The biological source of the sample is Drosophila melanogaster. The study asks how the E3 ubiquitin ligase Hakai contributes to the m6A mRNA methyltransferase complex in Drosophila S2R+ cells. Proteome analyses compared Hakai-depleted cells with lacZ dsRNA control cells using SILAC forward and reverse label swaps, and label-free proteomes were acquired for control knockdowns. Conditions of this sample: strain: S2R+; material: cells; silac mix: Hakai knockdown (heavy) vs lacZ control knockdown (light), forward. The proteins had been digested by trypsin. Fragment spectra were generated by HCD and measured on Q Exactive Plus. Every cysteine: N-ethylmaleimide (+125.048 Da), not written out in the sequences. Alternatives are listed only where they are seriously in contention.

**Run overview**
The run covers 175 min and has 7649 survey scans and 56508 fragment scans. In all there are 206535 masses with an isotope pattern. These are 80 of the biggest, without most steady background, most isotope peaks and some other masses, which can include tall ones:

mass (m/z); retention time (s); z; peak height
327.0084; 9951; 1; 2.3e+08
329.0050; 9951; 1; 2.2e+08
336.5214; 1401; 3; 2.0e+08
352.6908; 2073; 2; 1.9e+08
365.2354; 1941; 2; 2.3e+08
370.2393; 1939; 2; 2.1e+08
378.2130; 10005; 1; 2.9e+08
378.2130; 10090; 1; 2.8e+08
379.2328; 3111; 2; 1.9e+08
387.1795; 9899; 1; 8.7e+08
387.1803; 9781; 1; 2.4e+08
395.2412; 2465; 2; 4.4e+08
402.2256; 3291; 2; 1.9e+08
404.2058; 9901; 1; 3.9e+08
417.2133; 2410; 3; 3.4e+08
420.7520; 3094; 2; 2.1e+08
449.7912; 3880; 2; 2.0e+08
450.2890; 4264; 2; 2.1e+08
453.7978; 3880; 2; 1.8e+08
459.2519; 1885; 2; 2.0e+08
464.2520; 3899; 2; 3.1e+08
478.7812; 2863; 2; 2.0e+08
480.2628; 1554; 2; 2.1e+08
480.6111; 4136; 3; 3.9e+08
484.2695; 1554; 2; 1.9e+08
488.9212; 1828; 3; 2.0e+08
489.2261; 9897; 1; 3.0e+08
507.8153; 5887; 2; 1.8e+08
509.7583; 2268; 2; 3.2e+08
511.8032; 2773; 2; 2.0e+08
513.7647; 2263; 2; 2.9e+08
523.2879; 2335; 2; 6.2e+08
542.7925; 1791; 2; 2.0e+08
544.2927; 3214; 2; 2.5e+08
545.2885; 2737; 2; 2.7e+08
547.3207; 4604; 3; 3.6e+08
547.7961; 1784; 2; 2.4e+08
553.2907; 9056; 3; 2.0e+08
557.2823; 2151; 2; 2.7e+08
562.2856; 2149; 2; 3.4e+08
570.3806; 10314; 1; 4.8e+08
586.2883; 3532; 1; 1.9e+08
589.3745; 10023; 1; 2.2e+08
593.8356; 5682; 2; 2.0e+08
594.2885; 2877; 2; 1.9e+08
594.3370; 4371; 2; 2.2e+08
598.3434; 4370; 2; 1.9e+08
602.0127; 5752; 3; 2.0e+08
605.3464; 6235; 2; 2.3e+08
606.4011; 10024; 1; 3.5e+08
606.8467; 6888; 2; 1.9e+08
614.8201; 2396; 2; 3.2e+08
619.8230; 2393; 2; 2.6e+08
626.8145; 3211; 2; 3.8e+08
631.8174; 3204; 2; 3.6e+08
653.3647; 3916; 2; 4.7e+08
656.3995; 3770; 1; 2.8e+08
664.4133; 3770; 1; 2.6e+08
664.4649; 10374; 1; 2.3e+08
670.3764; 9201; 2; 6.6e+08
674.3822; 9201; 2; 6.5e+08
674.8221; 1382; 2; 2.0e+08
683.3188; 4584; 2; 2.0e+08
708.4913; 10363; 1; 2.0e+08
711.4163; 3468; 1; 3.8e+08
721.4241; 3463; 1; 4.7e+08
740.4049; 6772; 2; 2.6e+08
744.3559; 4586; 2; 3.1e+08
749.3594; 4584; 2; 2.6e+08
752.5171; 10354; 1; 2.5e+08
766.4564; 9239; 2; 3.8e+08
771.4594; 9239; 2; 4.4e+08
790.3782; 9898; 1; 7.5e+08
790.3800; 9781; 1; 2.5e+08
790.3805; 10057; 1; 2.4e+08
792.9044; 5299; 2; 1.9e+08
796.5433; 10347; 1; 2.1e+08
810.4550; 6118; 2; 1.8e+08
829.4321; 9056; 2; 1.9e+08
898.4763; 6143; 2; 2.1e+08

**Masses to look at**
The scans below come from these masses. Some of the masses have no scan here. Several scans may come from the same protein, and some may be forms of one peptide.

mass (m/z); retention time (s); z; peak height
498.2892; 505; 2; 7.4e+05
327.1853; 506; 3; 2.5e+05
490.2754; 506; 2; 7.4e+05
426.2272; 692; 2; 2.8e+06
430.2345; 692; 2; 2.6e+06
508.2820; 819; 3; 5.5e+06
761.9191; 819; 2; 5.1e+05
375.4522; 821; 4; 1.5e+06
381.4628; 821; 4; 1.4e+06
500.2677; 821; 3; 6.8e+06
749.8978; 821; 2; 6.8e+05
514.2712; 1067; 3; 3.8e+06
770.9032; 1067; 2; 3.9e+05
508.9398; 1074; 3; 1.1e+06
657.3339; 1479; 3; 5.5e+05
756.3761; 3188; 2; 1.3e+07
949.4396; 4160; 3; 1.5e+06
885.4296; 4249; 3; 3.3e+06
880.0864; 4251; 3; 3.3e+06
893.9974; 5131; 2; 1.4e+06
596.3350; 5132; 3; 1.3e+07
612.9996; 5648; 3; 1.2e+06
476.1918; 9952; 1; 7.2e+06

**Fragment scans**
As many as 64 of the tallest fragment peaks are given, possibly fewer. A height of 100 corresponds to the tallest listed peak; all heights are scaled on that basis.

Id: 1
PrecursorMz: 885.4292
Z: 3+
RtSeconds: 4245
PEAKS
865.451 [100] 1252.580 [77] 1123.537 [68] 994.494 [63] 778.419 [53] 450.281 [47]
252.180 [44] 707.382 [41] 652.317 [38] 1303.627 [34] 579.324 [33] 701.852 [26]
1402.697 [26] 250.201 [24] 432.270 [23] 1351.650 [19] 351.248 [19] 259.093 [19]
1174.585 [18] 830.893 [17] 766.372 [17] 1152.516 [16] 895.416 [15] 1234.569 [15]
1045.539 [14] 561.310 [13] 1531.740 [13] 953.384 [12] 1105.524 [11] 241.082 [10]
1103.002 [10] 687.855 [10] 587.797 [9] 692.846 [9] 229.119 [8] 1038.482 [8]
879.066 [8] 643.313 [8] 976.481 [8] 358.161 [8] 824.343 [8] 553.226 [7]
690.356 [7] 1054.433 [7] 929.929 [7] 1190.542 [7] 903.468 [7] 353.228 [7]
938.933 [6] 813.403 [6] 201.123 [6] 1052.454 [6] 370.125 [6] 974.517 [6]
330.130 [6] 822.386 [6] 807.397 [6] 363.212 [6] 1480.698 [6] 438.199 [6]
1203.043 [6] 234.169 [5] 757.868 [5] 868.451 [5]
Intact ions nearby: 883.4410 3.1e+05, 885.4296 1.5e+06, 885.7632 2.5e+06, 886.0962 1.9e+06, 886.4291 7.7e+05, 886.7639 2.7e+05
Call: IK[Label:13C(6)15N(2)]TPPQDDAAEEVEEESAQEPTPK[Label:13C(6)15N(2)] [0.99]
Source protein: Regulator of chromosome condensation (Rcc1, P25171)
Peak identities:
ion	m/z
int(EV-CO)	201.123
int(EV)	229.119
y2-H2O	234.169
int(EE-H2O)	241.082
b2	250.201
y2	252.180
int(EE)	259.093
int(AEE)	330.130
b3	351.248
y3	353.228
int(EEV)	358.161
y4-H2O	432.270
int(PPQD)	438.199
y4	450.281
int(PPQDD)	553.226
y5-H2O	561.310
y5	579.324
b11(2+)	587.797
b12-H2O(2+)	643.313
b12(2+)	652.317
y6-NH3	690.356
b13-H2O(2+)	692.846
b13(2+)	701.852
y6	707.382
b14(2+)	766.372
y7	778.419
b15-NH3(2+)	822.386
b15(2+)	830.893
y8	865.451
b16(2+)	895.416
b8	903.468
b17-H2O(2+)	929.929
b17(2+)	938.933
y9-H2O	976.481
y9	994.494
b19(2+)	1038.482
b10	1045.539
b20(2+)	1103.002
y10-H2O	1105.524
y10	1123.537
y21(2+)	1152.516
b11	1174.585
y22(2+)	1203.043
y11-H2O	1234.569
y11	1252.580
b12	1303.627
y12	1351.650
b13	1402.697
y13	1480.698
b14	1531.740

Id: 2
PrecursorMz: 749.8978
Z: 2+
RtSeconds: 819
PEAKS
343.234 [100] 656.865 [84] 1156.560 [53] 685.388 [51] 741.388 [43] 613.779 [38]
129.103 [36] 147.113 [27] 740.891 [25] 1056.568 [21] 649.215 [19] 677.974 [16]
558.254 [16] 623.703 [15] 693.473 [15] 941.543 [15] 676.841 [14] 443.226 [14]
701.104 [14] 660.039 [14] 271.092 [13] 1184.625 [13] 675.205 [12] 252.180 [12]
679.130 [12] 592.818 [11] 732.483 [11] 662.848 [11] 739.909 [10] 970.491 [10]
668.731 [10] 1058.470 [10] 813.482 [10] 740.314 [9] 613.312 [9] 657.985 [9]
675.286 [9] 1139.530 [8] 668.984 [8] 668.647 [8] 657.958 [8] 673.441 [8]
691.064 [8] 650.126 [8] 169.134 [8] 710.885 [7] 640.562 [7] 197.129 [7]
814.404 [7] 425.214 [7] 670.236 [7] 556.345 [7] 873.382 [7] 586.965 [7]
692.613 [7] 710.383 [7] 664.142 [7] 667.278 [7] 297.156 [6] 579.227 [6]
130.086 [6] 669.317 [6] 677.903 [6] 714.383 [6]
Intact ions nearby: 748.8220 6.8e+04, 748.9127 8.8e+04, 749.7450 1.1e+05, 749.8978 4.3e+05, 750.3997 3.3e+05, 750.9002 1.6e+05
Call: ADKQDQKENVPVK [0.99]
Source protein: Regulator of chromosome condensation (Rcc1, P25171)
Peak identities:
ion	m/z
y1-H2O	129.103
y1-NH3	130.086
y1	147.113
int(VP-CO)	169.134
int(VP)	197.129
b3-H2O	297.156
y3	343.234
b4-H2O	425.214
b4	443.226
y5	556.345
b5	558.254
y10(2+)	592.818
y11(2+)	656.865
b12(2+)	676.841
y6	685.388
y12(2+)	714.383
p-H2O(2+)	740.891
p-NH3(2+)	741.388
y7	813.482
b7	814.404
y8	941.543
y9	1056.568
b10-NH3	1139.530
b10	1156.560
y10	1184.625

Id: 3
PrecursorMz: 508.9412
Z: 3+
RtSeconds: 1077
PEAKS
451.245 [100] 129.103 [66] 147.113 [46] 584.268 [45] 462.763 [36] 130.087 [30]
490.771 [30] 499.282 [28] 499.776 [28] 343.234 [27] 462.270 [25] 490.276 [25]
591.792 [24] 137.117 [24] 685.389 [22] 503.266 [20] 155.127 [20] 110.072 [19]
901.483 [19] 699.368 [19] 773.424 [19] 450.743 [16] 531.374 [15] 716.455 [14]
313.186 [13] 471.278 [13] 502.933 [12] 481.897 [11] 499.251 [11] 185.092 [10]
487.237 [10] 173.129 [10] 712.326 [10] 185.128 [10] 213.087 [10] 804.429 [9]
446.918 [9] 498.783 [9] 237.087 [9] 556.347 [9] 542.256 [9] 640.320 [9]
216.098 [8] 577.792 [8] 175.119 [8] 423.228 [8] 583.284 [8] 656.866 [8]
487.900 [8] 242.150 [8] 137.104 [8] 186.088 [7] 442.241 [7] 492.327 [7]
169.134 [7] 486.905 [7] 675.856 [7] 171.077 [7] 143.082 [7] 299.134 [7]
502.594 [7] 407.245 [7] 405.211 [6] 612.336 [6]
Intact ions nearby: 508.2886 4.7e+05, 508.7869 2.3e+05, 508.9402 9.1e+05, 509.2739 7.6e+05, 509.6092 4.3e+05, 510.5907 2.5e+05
Relative to scan 2, this peptide measures about 26.02 Da heavier. The peaks in common include scan 2's y1, y3, y5, y6 and y11(2+). Shifted by that mass: scan 2's b5 to 584.268.
Call: [Delta:H(2)C(2)]-ADKQDQKENVPVK [0.85]
Source protein: Regulator of chromosome condensation (Rcc1, P25171)
Peak identities:
ion	m/z
y1-H2O	129.103
y1-NH3	130.087
y1	147.113
a2	185.092
b2	213.087
a3	313.186
y3	343.234
y7(2+)	407.245
y8-H2O(2+)	462.270
y8-NH3(2+)	462.763
y8(2+)	471.278
p-H2O(3+)	502.933
p-NH3(3+)	503.266
b9(2+)	542.256
y5	556.347
b10-NH3(2+)	583.284
b5	584.268
b10(2+)	591.792
b11(2+)	640.320
y11(2+)	656.866
y6	685.389
b6	712.326

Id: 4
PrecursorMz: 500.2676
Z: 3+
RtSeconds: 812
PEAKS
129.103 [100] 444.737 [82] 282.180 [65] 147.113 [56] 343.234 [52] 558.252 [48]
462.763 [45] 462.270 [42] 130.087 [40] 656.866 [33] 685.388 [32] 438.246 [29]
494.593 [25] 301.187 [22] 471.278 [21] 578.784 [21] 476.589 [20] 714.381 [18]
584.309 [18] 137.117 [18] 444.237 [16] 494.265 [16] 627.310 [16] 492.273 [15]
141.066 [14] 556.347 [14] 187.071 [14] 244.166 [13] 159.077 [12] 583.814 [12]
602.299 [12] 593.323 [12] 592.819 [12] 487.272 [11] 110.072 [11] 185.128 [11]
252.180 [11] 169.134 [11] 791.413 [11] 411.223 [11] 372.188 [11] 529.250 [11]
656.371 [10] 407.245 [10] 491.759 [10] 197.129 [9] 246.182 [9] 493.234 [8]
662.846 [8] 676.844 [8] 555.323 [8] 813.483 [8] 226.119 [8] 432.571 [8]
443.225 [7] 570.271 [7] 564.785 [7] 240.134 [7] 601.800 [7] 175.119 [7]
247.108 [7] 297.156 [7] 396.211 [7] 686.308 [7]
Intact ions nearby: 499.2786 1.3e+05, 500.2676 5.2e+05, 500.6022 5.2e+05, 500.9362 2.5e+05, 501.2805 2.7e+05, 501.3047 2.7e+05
The same neutral mass as scan 2, at another charge and at about the same time. The peaks in common include that scan's y1, y3, y5, y6, y7, y10(2+), y11(2+) and y12(2+).
Call: ADKQDQKENVPVK [0.99]
Source protein: Regulator of chromosome condensation (Rcc1, P25171)
Peak identities:
ion	m/z
y1-H2O	129.103
y1-NH3	130.087
y1	147.113
a2	159.077
int(VP-CO)	169.134
b2	187.071
int(VP)	197.129
y2	246.182
b3-H2O	297.156
y3	343.234
int(DKQ)	372.188
y7(2+)	407.245
y11(3+)	438.246
b4	443.225
y8-H2O(2+)	462.270
y8-NH3(2+)	462.763
y8(2+)	471.278
y12(3+)	476.589
p-H2O(3+)	494.265
p-NH3(3+)	494.593
b9(2+)	529.250
y5	556.347
b5	558.252
b10-NH3(2+)	570.271
b10(2+)	578.784
y10-H2O(2+)	583.814
y10-NH3(2+)	584.309
y10(2+)	592.819
y10(2+)+i	593.323
b11(2+)	627.310
y11(2+)	656.866
b12(2+)	676.844
y6	685.388
b6	686.308
y12(2+)	714.381
y7	813.483

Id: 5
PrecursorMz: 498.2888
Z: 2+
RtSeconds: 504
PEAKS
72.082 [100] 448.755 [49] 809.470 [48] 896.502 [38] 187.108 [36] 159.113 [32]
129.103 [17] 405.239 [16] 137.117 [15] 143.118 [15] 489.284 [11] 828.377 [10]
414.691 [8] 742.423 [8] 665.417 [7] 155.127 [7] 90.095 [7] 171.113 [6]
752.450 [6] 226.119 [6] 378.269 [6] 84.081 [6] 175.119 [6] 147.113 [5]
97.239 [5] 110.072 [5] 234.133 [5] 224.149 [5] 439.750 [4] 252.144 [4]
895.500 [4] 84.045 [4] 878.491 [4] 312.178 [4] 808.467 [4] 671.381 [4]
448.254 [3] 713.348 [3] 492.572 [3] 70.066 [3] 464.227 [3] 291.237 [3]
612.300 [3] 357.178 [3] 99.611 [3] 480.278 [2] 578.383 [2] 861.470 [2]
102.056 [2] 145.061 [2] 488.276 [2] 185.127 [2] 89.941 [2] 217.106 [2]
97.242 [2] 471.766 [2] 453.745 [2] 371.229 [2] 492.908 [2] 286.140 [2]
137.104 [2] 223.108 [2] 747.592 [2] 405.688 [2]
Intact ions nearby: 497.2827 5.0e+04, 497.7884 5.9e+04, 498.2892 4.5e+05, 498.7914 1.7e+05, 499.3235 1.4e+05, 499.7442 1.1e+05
Call: VSGSSSISK[Label:13C(6)15N(2)]K[Label:13C(6)15N(2)] [0.99]
Source protein: Regulator of chromosome condensation (Rcc1, P25171)
Peak identities:
ion	m/z
imm. V	72.082
y1-H2O	137.117
int(SG)	145.061
y1	155.127
a2	159.113
b2	187.108
int(SK[Label:13C(6)15N(2)])	224.149
b3-H2O	226.119
y2	291.237
y3	378.269
y8(2+)	405.239
y9-H2O(2+)	439.750
y9(2+)	448.755
p-H2O(2+)	489.284
y5	578.383
y6	665.417
y7	752.450
y8	809.470
y9-H2O	878.491
y9	896.502

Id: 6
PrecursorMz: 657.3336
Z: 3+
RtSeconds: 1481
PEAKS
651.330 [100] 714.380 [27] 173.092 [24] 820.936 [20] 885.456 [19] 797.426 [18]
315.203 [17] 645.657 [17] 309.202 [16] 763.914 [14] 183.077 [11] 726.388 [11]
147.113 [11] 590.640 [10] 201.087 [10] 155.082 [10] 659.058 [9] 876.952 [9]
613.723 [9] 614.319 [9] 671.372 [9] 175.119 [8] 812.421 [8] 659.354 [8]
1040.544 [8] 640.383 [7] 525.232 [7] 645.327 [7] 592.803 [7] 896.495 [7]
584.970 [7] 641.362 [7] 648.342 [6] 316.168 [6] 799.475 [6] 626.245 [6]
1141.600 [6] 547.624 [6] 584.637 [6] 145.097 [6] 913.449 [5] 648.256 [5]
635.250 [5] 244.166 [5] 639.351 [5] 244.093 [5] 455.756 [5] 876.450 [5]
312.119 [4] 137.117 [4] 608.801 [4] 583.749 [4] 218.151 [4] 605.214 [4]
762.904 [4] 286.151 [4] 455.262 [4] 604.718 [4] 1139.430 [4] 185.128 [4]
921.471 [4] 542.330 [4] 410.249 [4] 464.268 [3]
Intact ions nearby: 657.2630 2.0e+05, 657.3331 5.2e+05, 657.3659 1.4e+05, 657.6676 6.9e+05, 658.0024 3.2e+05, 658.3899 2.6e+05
Call: EAENVDKQEQKENLPAK [0.99]
Source protein: Regulator of chromosome condensation (Rcc1, P25171)
Peak identities:
ion	m/z
y1	147.113
a2	173.092
b2-H2O	183.077
b2	201.087
y2	218.151
int(EN)	244.093
b3-H2O	312.119
y3	315.203
y8-H2O(2+)	455.262
y8-NH3(2+)	455.756
y8(2+)	464.268
b5-H2O	525.232
y5	542.330
y14(3+)	547.624
y15(3+)	590.640
y16(3+)	614.319
p-H2O(3+)	651.330
y6	671.372
y12(2+)	714.380
y13(2+)	763.914
y7	799.475
y14-NH3(2+)	812.421
y14(2+)	820.936
y15-H2O(2+)	876.450
y15-NH3(2+)	876.952
y15(2+)	885.456

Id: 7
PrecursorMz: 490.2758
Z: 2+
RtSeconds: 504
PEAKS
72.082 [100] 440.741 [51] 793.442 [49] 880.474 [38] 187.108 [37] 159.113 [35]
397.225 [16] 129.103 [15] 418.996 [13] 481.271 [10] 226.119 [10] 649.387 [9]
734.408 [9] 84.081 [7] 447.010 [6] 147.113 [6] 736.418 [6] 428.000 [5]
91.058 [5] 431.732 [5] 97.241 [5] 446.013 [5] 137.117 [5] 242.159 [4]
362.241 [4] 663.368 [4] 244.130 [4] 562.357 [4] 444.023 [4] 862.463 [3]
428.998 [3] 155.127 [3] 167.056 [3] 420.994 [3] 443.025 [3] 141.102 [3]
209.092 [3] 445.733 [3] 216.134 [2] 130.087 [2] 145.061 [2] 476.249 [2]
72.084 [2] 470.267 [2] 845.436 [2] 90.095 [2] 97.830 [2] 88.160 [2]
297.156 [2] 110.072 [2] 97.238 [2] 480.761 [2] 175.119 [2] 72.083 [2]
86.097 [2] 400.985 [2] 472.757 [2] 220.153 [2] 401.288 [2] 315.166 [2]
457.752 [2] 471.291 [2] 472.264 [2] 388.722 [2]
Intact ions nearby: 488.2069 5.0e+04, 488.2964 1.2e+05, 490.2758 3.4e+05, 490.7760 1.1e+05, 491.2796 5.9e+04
Compared with scan 5, the neutral mass is about 16.03 Da lighter. Shared peaks include that scan's b2. Moved by the same mass: that scan's y3 to 362.241, y5 to 562.357, y6 to 649.387, y7 to 736.418, y8 to 793.442.
Call: VSGSSSISKK [0.99]
Source protein: Regulator of chromosome condensation (Rcc1, P25171)
Peak identities:
ion	m/z
imm. V	72.082
imm. K-NH3	84.081
imm. L/I	86.097
y1-H2O	129.103
y1-NH3	130.087
int(SG)	145.061
y1	147.113
a2	159.113
b2	187.108
a3	216.134
b3-H2O	226.119
b3	244.130
y3	362.241
y8(2+)	397.225
y9-H2O(2+)	431.732
y9(2+)	440.741
p-H2O(2+)	481.271
y5	562.357
y6	649.387
y7	736.418
y8	793.442
y9-H2O	862.463
y9	880.474

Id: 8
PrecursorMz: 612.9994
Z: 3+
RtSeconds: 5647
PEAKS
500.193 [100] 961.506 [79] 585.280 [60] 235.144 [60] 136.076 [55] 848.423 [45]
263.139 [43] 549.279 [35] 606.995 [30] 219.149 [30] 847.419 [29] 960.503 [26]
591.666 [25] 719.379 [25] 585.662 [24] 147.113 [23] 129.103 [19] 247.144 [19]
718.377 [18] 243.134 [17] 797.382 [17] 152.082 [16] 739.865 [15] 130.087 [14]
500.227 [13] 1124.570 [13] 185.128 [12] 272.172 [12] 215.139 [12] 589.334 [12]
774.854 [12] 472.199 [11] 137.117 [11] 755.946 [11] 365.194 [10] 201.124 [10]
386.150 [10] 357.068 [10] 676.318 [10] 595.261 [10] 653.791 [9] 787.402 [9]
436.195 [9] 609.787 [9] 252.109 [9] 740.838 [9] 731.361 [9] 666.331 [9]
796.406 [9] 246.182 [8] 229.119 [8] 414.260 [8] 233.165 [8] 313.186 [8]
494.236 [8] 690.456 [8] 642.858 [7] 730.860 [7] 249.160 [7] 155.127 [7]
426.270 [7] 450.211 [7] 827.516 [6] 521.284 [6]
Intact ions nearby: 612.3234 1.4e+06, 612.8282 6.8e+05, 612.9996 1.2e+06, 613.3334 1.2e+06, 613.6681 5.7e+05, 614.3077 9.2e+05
Call: [Acetyl]-HM[Oxidation]LLASGGGQHAIFLVK [0.85]
Source protein: Regulator of chromosome condensation (Rcc1, P25171)
Peak identities:
ion	m/z
y1-H2O	129.103
y1-NH3	130.087
y1	147.113
a1	152.082
y2	246.182
y7(2+)	414.260
p-CH4SO(3+)	591.666
p-H2O(3+)	606.995
b12(2+)	609.787
y13(2+)	642.858
b13(2+)	666.331
y6	690.456
b14-H2O(2+)	730.860
b14-H2O(2+)+i	731.361
b14(2+)	739.865
y15(2+)	755.946
b15-H2O(2+)	787.402
b15(2+)	796.406
y7	827.516

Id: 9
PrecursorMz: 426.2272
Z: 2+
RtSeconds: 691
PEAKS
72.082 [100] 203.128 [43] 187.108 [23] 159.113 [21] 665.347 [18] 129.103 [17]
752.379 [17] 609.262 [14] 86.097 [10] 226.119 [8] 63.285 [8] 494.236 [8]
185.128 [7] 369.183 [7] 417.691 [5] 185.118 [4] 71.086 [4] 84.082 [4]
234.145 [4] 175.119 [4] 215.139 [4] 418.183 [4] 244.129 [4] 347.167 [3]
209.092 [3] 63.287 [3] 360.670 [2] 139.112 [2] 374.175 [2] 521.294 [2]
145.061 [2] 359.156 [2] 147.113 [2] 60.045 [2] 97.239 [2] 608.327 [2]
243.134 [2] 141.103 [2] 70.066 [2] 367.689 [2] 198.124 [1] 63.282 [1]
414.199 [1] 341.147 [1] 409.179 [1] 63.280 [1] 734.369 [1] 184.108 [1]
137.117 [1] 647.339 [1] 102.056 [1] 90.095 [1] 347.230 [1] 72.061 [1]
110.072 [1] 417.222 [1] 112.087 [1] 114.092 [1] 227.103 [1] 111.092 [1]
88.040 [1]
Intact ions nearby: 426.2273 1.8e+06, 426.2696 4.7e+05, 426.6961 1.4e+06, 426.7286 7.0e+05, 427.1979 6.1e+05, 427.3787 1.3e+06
Relative to scan 7, this peptide measures about 128.10 Da lighter. Shared peaks include scan 7's b2, b3 and y1. Shifted by that mass: that scan's y3 to 234.145 (y2 here), y6 to 521.294 (y5 here), y7 to 608.327 (y6 here), y8 to 665.347 (y7 here), y9 to 752.379 (y8 here).
Call: VSGSSSISK [0.99]
Source protein: Regulator of chromosome condensation (Rcc1, P25171)
Peak identities:
ion	m/z
imm. S	60.045
imm. V	72.082
imm. K-NH3	84.082
imm. L/I	86.097
y1-H2O	129.103
int(SG)	145.061
y1	147.113
a2	159.113
b2	187.108
b3-H2O	226.119
y2	234.145
b3	244.129
y3	347.230
y8-H2O(2+)	367.689
p-H2O(2+)	417.222
y5	521.294
y6	608.327
y7-H2O	647.339
y7	665.347
y8-H2O	734.369
y8	752.379

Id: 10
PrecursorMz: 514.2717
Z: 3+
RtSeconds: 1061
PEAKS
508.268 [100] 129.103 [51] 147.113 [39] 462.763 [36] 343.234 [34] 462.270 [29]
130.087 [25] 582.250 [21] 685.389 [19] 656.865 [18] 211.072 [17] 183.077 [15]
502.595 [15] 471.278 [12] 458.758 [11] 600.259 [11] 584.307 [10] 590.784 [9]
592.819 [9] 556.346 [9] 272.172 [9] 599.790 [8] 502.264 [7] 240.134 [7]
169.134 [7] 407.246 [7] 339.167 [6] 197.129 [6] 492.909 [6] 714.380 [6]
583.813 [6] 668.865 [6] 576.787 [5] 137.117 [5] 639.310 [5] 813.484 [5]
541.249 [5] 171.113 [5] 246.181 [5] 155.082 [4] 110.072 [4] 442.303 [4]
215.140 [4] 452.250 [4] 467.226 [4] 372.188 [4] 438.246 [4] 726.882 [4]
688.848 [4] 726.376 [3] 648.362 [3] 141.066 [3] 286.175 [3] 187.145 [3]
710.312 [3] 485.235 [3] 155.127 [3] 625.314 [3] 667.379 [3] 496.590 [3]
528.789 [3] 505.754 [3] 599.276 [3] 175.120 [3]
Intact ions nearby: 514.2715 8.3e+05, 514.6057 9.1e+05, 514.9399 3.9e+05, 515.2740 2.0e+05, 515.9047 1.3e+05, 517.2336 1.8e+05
Compared with scan 2, the neutral mass is about 42.01 Da heavier. Recurring here: scan 2's y1, y3, y5, y6, y7, y10(2+), y11(2+) and y12(2+). Shifted by that mass: scan 2's b4 to 485.235, b5 to 600.259.
Call: [Acetyl]-ADKQDQKENVPVK [0.85]
Source protein: Regulator of chromosome condensation (Rcc1, P25171)
Peak identities:
ion	m/z
y1-H2O	129.103
y1-NH3	130.087
y1	147.113
int(VP-CO)	169.134
int(VP)	197.129
b2-H2O	211.072
y2	246.181
b3-H2O	339.167
y3	343.234
int(DKQ)	372.188
y7(2+)	407.246
y11(3+)	438.246
y4	442.303
y8-H2O(2+)	462.270
y8-NH3(2+)	462.763
b4-H2O	467.226
y8(2+)	471.278
b4	485.235
p-H2O(3+)	508.268
y9(2+)	528.789
b9-H2O(2+)	541.249
y5	556.346
b5-H2O	582.250
y10-H2O(2+)	583.813
y10-NH3(2+)	584.307
b10-H2O(2+)	590.784
y10(2+)	592.819
b10(2+)	599.790
b5	600.259
b11-H2O(2+)	639.310
y11(2+)	656.865
y6-H2O	667.379
y6	685.389
b12-H2O(2+)	688.848
b6-H2O	710.312
y12(2+)	714.380
y7	813.484

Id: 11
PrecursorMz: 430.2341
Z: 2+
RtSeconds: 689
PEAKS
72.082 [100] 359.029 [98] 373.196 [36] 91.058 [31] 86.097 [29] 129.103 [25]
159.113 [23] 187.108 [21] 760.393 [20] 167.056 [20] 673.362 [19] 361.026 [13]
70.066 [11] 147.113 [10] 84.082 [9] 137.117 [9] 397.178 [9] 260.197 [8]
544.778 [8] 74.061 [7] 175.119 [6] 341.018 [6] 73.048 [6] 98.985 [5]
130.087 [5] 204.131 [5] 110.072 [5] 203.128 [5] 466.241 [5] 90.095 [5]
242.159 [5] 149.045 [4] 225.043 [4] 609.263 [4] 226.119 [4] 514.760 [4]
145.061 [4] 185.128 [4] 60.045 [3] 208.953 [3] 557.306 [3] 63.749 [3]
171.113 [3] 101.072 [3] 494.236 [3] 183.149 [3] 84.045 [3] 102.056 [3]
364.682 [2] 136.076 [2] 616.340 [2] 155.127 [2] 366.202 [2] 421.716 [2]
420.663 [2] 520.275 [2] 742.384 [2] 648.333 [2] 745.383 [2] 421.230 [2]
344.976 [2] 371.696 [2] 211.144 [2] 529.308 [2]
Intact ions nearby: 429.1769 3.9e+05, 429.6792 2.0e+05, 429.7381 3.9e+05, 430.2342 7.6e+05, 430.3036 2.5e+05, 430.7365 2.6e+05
Relative to scan 9, this peptide measures about 8.01 Da heavier. Shared peaks include that scan's b2. Moved by the same mass: that scan's y1 to 155.127, y2 to 242.159, y5 to 529.308, y6 to 616.340, y7 to 673.362.
Call: VSGSSSISK[Label:13C(6)15N(2)] [0.99]
Source protein: Regulator of chromosome condensation (Rcc1, P25171)
Peak identities:
ion	m/z
imm. S	60.045
imm. V	72.082
imm. L/I	86.097
y1-H2O	137.117
y1	155.127
a2	159.113
b2	187.108
b3-H2O	226.119
y2	242.159
y8-H2O(2+)	371.696
p-H2O(2+)	421.230
y5	529.308
y6	616.340
y7	673.362
y8-H2O	742.384
y8	760.393

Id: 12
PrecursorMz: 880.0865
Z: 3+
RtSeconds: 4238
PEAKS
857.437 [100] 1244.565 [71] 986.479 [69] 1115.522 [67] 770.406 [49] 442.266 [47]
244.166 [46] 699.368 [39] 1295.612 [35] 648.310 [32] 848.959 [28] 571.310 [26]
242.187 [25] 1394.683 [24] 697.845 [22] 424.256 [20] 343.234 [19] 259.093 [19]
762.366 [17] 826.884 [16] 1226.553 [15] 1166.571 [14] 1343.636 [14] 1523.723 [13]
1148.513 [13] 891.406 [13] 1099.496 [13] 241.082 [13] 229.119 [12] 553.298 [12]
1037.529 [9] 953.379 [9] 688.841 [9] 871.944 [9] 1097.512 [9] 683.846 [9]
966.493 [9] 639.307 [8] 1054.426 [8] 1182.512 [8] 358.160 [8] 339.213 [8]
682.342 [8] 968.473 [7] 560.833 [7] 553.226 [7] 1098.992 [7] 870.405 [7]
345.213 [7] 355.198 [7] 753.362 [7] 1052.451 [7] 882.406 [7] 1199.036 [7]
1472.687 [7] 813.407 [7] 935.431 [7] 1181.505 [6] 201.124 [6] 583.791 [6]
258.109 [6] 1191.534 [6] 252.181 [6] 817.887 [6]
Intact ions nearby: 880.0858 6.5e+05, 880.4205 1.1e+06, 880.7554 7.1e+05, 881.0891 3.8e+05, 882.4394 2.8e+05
Call: IKTPPQDDAAEEVEEESAQEPTPK [0.99]
Source protein: Regulator of chromosome condensation (Rcc1, P25171)
Peak identities:
ion	m/z
int(EV-CO)	201.124
int(EV)	229.119
int(EE-H2O)	241.082
b2	242.187
y2	244.166
int(QE)	258.109
int(EE)	259.093
b3	343.234
y3	345.213
int(EEV)	358.160
y4-H2O	424.256
y4	442.266
int(PPQDD)	553.226
y5-H2O	553.298
y5	571.310
b11(2+)	583.791
b12-H2O(2+)	639.307
b12(2+)	648.310
y6-NH3	682.342
b13-H2O(2+)	688.841
b13(2+)	697.845
y6	699.368
b14-H2O(2+)	753.362
b14(2+)	762.366
y7	770.406
b15-H2O(2+)	817.887
b15(2+)	826.884
y8	857.437
b16-H2O(2+)	882.406
b16(2+)	891.406
b9	966.493
y9-H2O	968.473
y9	986.479
b10	1037.529
y10-H2O	1097.512
b20(2+)	1098.992
b20(2+)+i	1099.496
y10	1115.522
y21(2+)	1148.513
b11	1166.571
y22(2+)	1199.036
y11-H2O	1226.553
y11	1244.565
b12	1295.612
y12	1343.636
b13	1394.683
y13	1472.687
b14	1523.723

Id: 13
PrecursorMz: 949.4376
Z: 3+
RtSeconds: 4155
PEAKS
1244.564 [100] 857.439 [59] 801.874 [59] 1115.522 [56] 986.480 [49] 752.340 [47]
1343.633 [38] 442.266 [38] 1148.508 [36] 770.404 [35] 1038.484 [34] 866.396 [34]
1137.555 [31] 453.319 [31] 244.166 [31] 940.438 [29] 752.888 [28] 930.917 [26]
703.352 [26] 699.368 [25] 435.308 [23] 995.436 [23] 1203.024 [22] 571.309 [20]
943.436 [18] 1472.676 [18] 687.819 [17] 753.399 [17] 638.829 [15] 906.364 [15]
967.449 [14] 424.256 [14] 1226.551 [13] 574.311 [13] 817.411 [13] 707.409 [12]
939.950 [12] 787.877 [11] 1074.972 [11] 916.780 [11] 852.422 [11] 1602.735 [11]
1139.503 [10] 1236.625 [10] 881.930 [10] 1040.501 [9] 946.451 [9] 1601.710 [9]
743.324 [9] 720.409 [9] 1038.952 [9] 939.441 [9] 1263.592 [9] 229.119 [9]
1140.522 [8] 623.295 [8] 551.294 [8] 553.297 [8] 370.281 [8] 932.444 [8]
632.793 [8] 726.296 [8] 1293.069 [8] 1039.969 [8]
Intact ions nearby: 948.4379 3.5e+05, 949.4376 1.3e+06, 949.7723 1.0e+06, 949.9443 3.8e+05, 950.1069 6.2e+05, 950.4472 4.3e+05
Compared with scan 12, this peptide measures about 208.05 Da heavier. Recurring here: scan 12's y7, y8, y9, y10, y11, y12, y13 and y21(2+). Moved by the same mass, divided by the ion's charge: that scan's b3 to 551.294 (b4 here), b11(2+) to 687.819 (b12(2+) here), b12(2+) to 752.340 (b13(2+) here), b13 to 1602.735 (b14 here), b13(2+) to 801.874 (b14(2+) here).
Call: KIKT[Phospho]PPQDDAAEEVEEESAQEPTPK [0.95]
Source protein: Regulator of chromosome condensation (Rcc1, P25171)
Peak identities:
ion	m/z
int(EV)	229.119
y2	244.166
b3	370.281
y4-H2O	424.256
y4	442.266
b4-H3PO4	453.319
b4	551.294
y5-H2O	553.297
y5	571.309
b11-H3PO4(2+)	574.311
b11(2+)	623.295
b12-H3PO4(2+)	638.829
b12(2+)	687.819
y6	699.368
b13-H3PO4(2+)	703.352
b13(2+)	752.340
b14-H3PO4(2+)	752.888
y7	770.404
b14(2+)	801.874
b15-H3PO4(2+)	817.411
y8	857.439
b15(2+)	866.396
b16-H3PO4(2+)	881.930
p-H3PO4(3+)	916.780
b16(2+)	930.917
p-H2O(3+)	943.436
b17-H3PO4(2+)	946.451
y9	986.480
b17(2+)	995.436
b18(2+)	1038.952
y10	1115.522
y21-H2O(2+)	1139.503
y21(2+)	1148.508
b21(2+)	1203.024
y11-H2O	1226.551
y11	1244.564
b23-H2O(2+)	1293.069
y12	1343.633
y13	1472.676
y14	1601.710
b14	1602.735

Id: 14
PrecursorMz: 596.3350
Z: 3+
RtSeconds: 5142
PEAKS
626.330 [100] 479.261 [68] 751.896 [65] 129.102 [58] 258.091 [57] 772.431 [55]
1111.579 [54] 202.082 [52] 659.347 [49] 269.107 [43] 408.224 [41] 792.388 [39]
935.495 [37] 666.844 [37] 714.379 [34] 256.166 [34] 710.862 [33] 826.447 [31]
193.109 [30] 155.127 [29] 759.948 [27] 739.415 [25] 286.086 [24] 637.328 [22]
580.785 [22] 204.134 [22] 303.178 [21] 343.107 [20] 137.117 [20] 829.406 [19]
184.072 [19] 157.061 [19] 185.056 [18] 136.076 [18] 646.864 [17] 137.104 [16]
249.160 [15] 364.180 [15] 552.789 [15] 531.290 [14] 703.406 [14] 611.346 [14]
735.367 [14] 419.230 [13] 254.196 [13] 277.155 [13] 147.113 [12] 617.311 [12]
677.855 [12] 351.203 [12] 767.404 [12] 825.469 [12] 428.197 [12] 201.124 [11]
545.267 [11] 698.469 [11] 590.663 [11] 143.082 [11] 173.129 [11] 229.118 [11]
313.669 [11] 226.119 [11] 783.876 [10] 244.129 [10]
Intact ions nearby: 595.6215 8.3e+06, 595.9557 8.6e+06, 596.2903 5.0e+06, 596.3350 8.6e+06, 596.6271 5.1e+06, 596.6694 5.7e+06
Call: HMLLASGGGQHAIFLVK[Label:13C(6)15N(2)] [0.99]
Source protein: Regulator of chromosome condensation (Rcc1, P25171)
Peak identities:
ion	m/z
y1-H2O	137.117
y1	155.127
y2	254.196
b2	269.107
b3-H2O	364.180
b11(2+)	545.267
b12(2+)	580.785
p-NH3(3+)	590.663
y12(2+)	611.346
b13(2+)	637.328
y13(2+)	646.864
y6	698.469
y14(2+)	703.406
b14(2+)	710.862
y15(2+)	759.948
b15(2+)	767.404
y16(2+)	825.469

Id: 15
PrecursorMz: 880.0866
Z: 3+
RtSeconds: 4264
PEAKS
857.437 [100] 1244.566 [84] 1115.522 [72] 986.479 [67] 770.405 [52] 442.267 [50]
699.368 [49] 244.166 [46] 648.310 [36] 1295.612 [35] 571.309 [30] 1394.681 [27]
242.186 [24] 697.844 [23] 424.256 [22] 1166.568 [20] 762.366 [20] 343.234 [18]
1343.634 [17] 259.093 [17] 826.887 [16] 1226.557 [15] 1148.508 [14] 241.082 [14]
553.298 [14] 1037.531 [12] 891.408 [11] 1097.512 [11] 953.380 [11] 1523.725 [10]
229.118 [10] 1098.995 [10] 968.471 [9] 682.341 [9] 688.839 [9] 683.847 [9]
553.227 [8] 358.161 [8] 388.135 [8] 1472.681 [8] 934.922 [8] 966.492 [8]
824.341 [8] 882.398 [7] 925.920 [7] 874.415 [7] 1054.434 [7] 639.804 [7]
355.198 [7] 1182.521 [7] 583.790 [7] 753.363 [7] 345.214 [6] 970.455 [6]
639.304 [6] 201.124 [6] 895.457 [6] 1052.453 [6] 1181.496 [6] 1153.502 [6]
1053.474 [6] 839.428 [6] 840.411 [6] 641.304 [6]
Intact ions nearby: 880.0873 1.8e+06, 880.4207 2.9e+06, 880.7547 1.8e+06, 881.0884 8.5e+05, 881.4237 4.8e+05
The same precursor as scan 12 and at about the same time. Recurring here: scan 12's y7, y8, y9, y10, y11, y12, y13 and y21(2+).
Call: IKTPPQDDAAEEVEEESAQEPTPK [0.99]
Source protein: Regulator of chromosome condensation (Rcc1, P25171)
Peak identities:
ion	m/z
int(EV-CO)	201.124
int(EV)	229.118
int(EE-H2O)	241.082
b2	242.186
y2	244.166
int(EE)	259.093
b3	343.234
y3	345.214
int(EEV)	358.161
int(EEE)	388.135
y4-H2O	424.256
y4	442.267
int(PPQDD)	553.227
y5-H2O	553.298
y5	571.309
b11(2+)	583.790
b12-H2O(2+)	639.304
b12-H2O(2+)+i	639.804
b12(2+)	648.310
y6-NH3	682.341
b13-H2O(2+)	688.839
b13(2+)	697.844
y6	699.368
b14(2+)	762.366
y7	770.405
b15(2+)	826.887
y8-H2O	839.428
y8-NH3	840.411
y8	857.437
p-NH3(3+)	874.415
b16-H2O(2+)	882.398
b16(2+)	891.408
b8	895.457
b17-H2O(2+)	925.920
b17(2+)	934.922
b9	966.492
y9-H2O	968.471
y9	986.479
b10	1037.531
y10-H2O	1097.512
b20(2+)	1098.995
y10	1115.522
y21(2+)	1148.508
b11	1166.568
y11-H2O	1226.557
y11	1244.566
b12	1295.612
y12	1343.634
b13	1394.681
y13	1472.681
b14	1523.725

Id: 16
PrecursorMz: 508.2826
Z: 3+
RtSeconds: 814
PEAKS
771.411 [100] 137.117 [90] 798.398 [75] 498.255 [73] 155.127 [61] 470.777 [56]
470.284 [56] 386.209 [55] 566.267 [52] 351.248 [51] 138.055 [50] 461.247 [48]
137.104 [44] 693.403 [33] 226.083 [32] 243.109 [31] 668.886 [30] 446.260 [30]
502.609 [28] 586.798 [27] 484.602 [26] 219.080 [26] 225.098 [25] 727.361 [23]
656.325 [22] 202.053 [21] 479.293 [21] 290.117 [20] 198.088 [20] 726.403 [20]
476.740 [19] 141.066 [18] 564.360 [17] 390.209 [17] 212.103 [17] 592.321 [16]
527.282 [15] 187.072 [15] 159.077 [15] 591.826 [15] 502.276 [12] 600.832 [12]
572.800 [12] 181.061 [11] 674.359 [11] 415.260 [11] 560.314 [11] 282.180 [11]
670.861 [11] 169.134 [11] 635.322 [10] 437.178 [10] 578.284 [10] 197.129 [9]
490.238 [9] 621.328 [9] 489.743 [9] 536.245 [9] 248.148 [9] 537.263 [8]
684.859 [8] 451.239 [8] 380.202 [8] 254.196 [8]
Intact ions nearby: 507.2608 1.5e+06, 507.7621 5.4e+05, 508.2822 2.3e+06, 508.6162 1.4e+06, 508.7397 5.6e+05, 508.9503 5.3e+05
Compared with scan 4, the neutral mass is about 24.04 Da heavier. Shared peaks include that scan's b2. Moved by the same mass, divided by the ion's charge: scan 4's y11(2+) to 668.886, y11(3+) to 446.260, y12(2+) to 726.403, y12(3+) to 484.602.
Call: ADK[Label:13C(6)15N(2)]QDQK[Label:13C(6)15N(2)]ENVPVK[Label:13C(6)15N(2)] [0.99]
Source protein: Regulator of chromosome condensation (Rcc1, P25171)
Peak identities:
ion	m/z
y1-H2O	137.117
y1	155.127
a2	159.077
b2	187.072
y2	254.196
y3	351.248
int(DK[Label:13C(6)15N(2)]Q)	380.202
y7(2+)	415.260
y11(3+)	446.260
b4	451.239
y8-H2O(2+)	470.284
y8-NH3(2+)	470.777
y8(2+)	479.293
y12(3+)	484.602
p-H2O(3+)	502.276
p-NH3(3+)	502.609
b9(2+)	537.263
y5	564.360
b5	566.267
b10-NH3(2+)	578.284
b10(2+)	586.798
y10-H2O(2+)	591.826
y10-NH3(2+)	592.321
y10(2+)	600.832
b11(2+)	635.322
y11(2+)	668.886
b12(2+)	684.859
y6	693.403
y12(2+)	726.403

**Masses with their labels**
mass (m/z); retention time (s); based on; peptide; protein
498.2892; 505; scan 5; VSGSSSISK[Label:13C(6)15N(2)]K[Label:13C(6)15N(2)]; Rcc1
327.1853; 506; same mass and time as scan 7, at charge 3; VSGSSSISKK; Rcc1
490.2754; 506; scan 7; VSGSSSISKK; Rcc1
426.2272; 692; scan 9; VSGSSSISK; Rcc1
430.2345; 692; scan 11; VSGSSSISK[Label:13C(6)15N(2)]; Rcc1
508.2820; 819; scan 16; ADK[Label:13C(6)15N(2)]QDQK[Label:13C(6)15N(2)]ENVPVK[Label:13C(6)15N(2)]; Rcc1
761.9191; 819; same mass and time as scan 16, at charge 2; ADK[Label:13C(6)15N(2)]QDQK[Label:13C(6)15N(2)]ENVPVK[Label:13C(6)15N(2)]; Rcc1
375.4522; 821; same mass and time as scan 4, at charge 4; ADKQDQKENVPVK; Rcc1
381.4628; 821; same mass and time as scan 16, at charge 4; ADK[Label:13C(6)15N(2)]QDQK[Label:13C(6)15N(2)]ENVPVK[Label:13C(6)15N(2)]; Rcc1
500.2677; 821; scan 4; ADKQDQKENVPVK; Rcc1
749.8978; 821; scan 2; ADKQDQKENVPVK; Rcc1
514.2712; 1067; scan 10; [Acetyl]-ADKQDQKENVPVK; Rcc1
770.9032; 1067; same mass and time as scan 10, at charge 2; [Acetyl]-ADKQDQKENVPVK; Rcc1
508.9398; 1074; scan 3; [Delta:H(2)C(2)]-ADKQDQKENVPVK; Rcc1
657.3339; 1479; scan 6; EAENVDKQEQKENLPAK; Rcc1
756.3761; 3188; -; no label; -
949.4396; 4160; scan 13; KIKT[Phospho]PPQDDAAEEVEEESAQEPTPK; Rcc1
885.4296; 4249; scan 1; IK[Label:13C(6)15N(2)]TPPQDDAAEEVEEESAQEPTPK[Label:13C(6)15N(2)]; Rcc1
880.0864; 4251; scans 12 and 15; IKTPPQDDAAEEVEEESAQEPTPK; Rcc1
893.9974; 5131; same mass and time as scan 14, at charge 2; HMLLASGGGQHAIFLVK[Label:13C(6)15N(2)]; Rcc1
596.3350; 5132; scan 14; HMLLASGGGQHAIFLVK[Label:13C(6)15N(2)]; Rcc1
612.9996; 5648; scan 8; [Acetyl]-HM[Oxidation]LLASGGGQHAIFLVK; Rcc1
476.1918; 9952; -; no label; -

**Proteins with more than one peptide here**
- Scans 1, 2, 3, 4, 5, 6, 7, 8, 9, 10, 11, 12, 13, 14, 15 and 16: 7 peptides of Regulator of chromosome condensation (Rcc1, P25171). These scans cover residues 400-439, 451-467 and 509-533 of its 547 residues.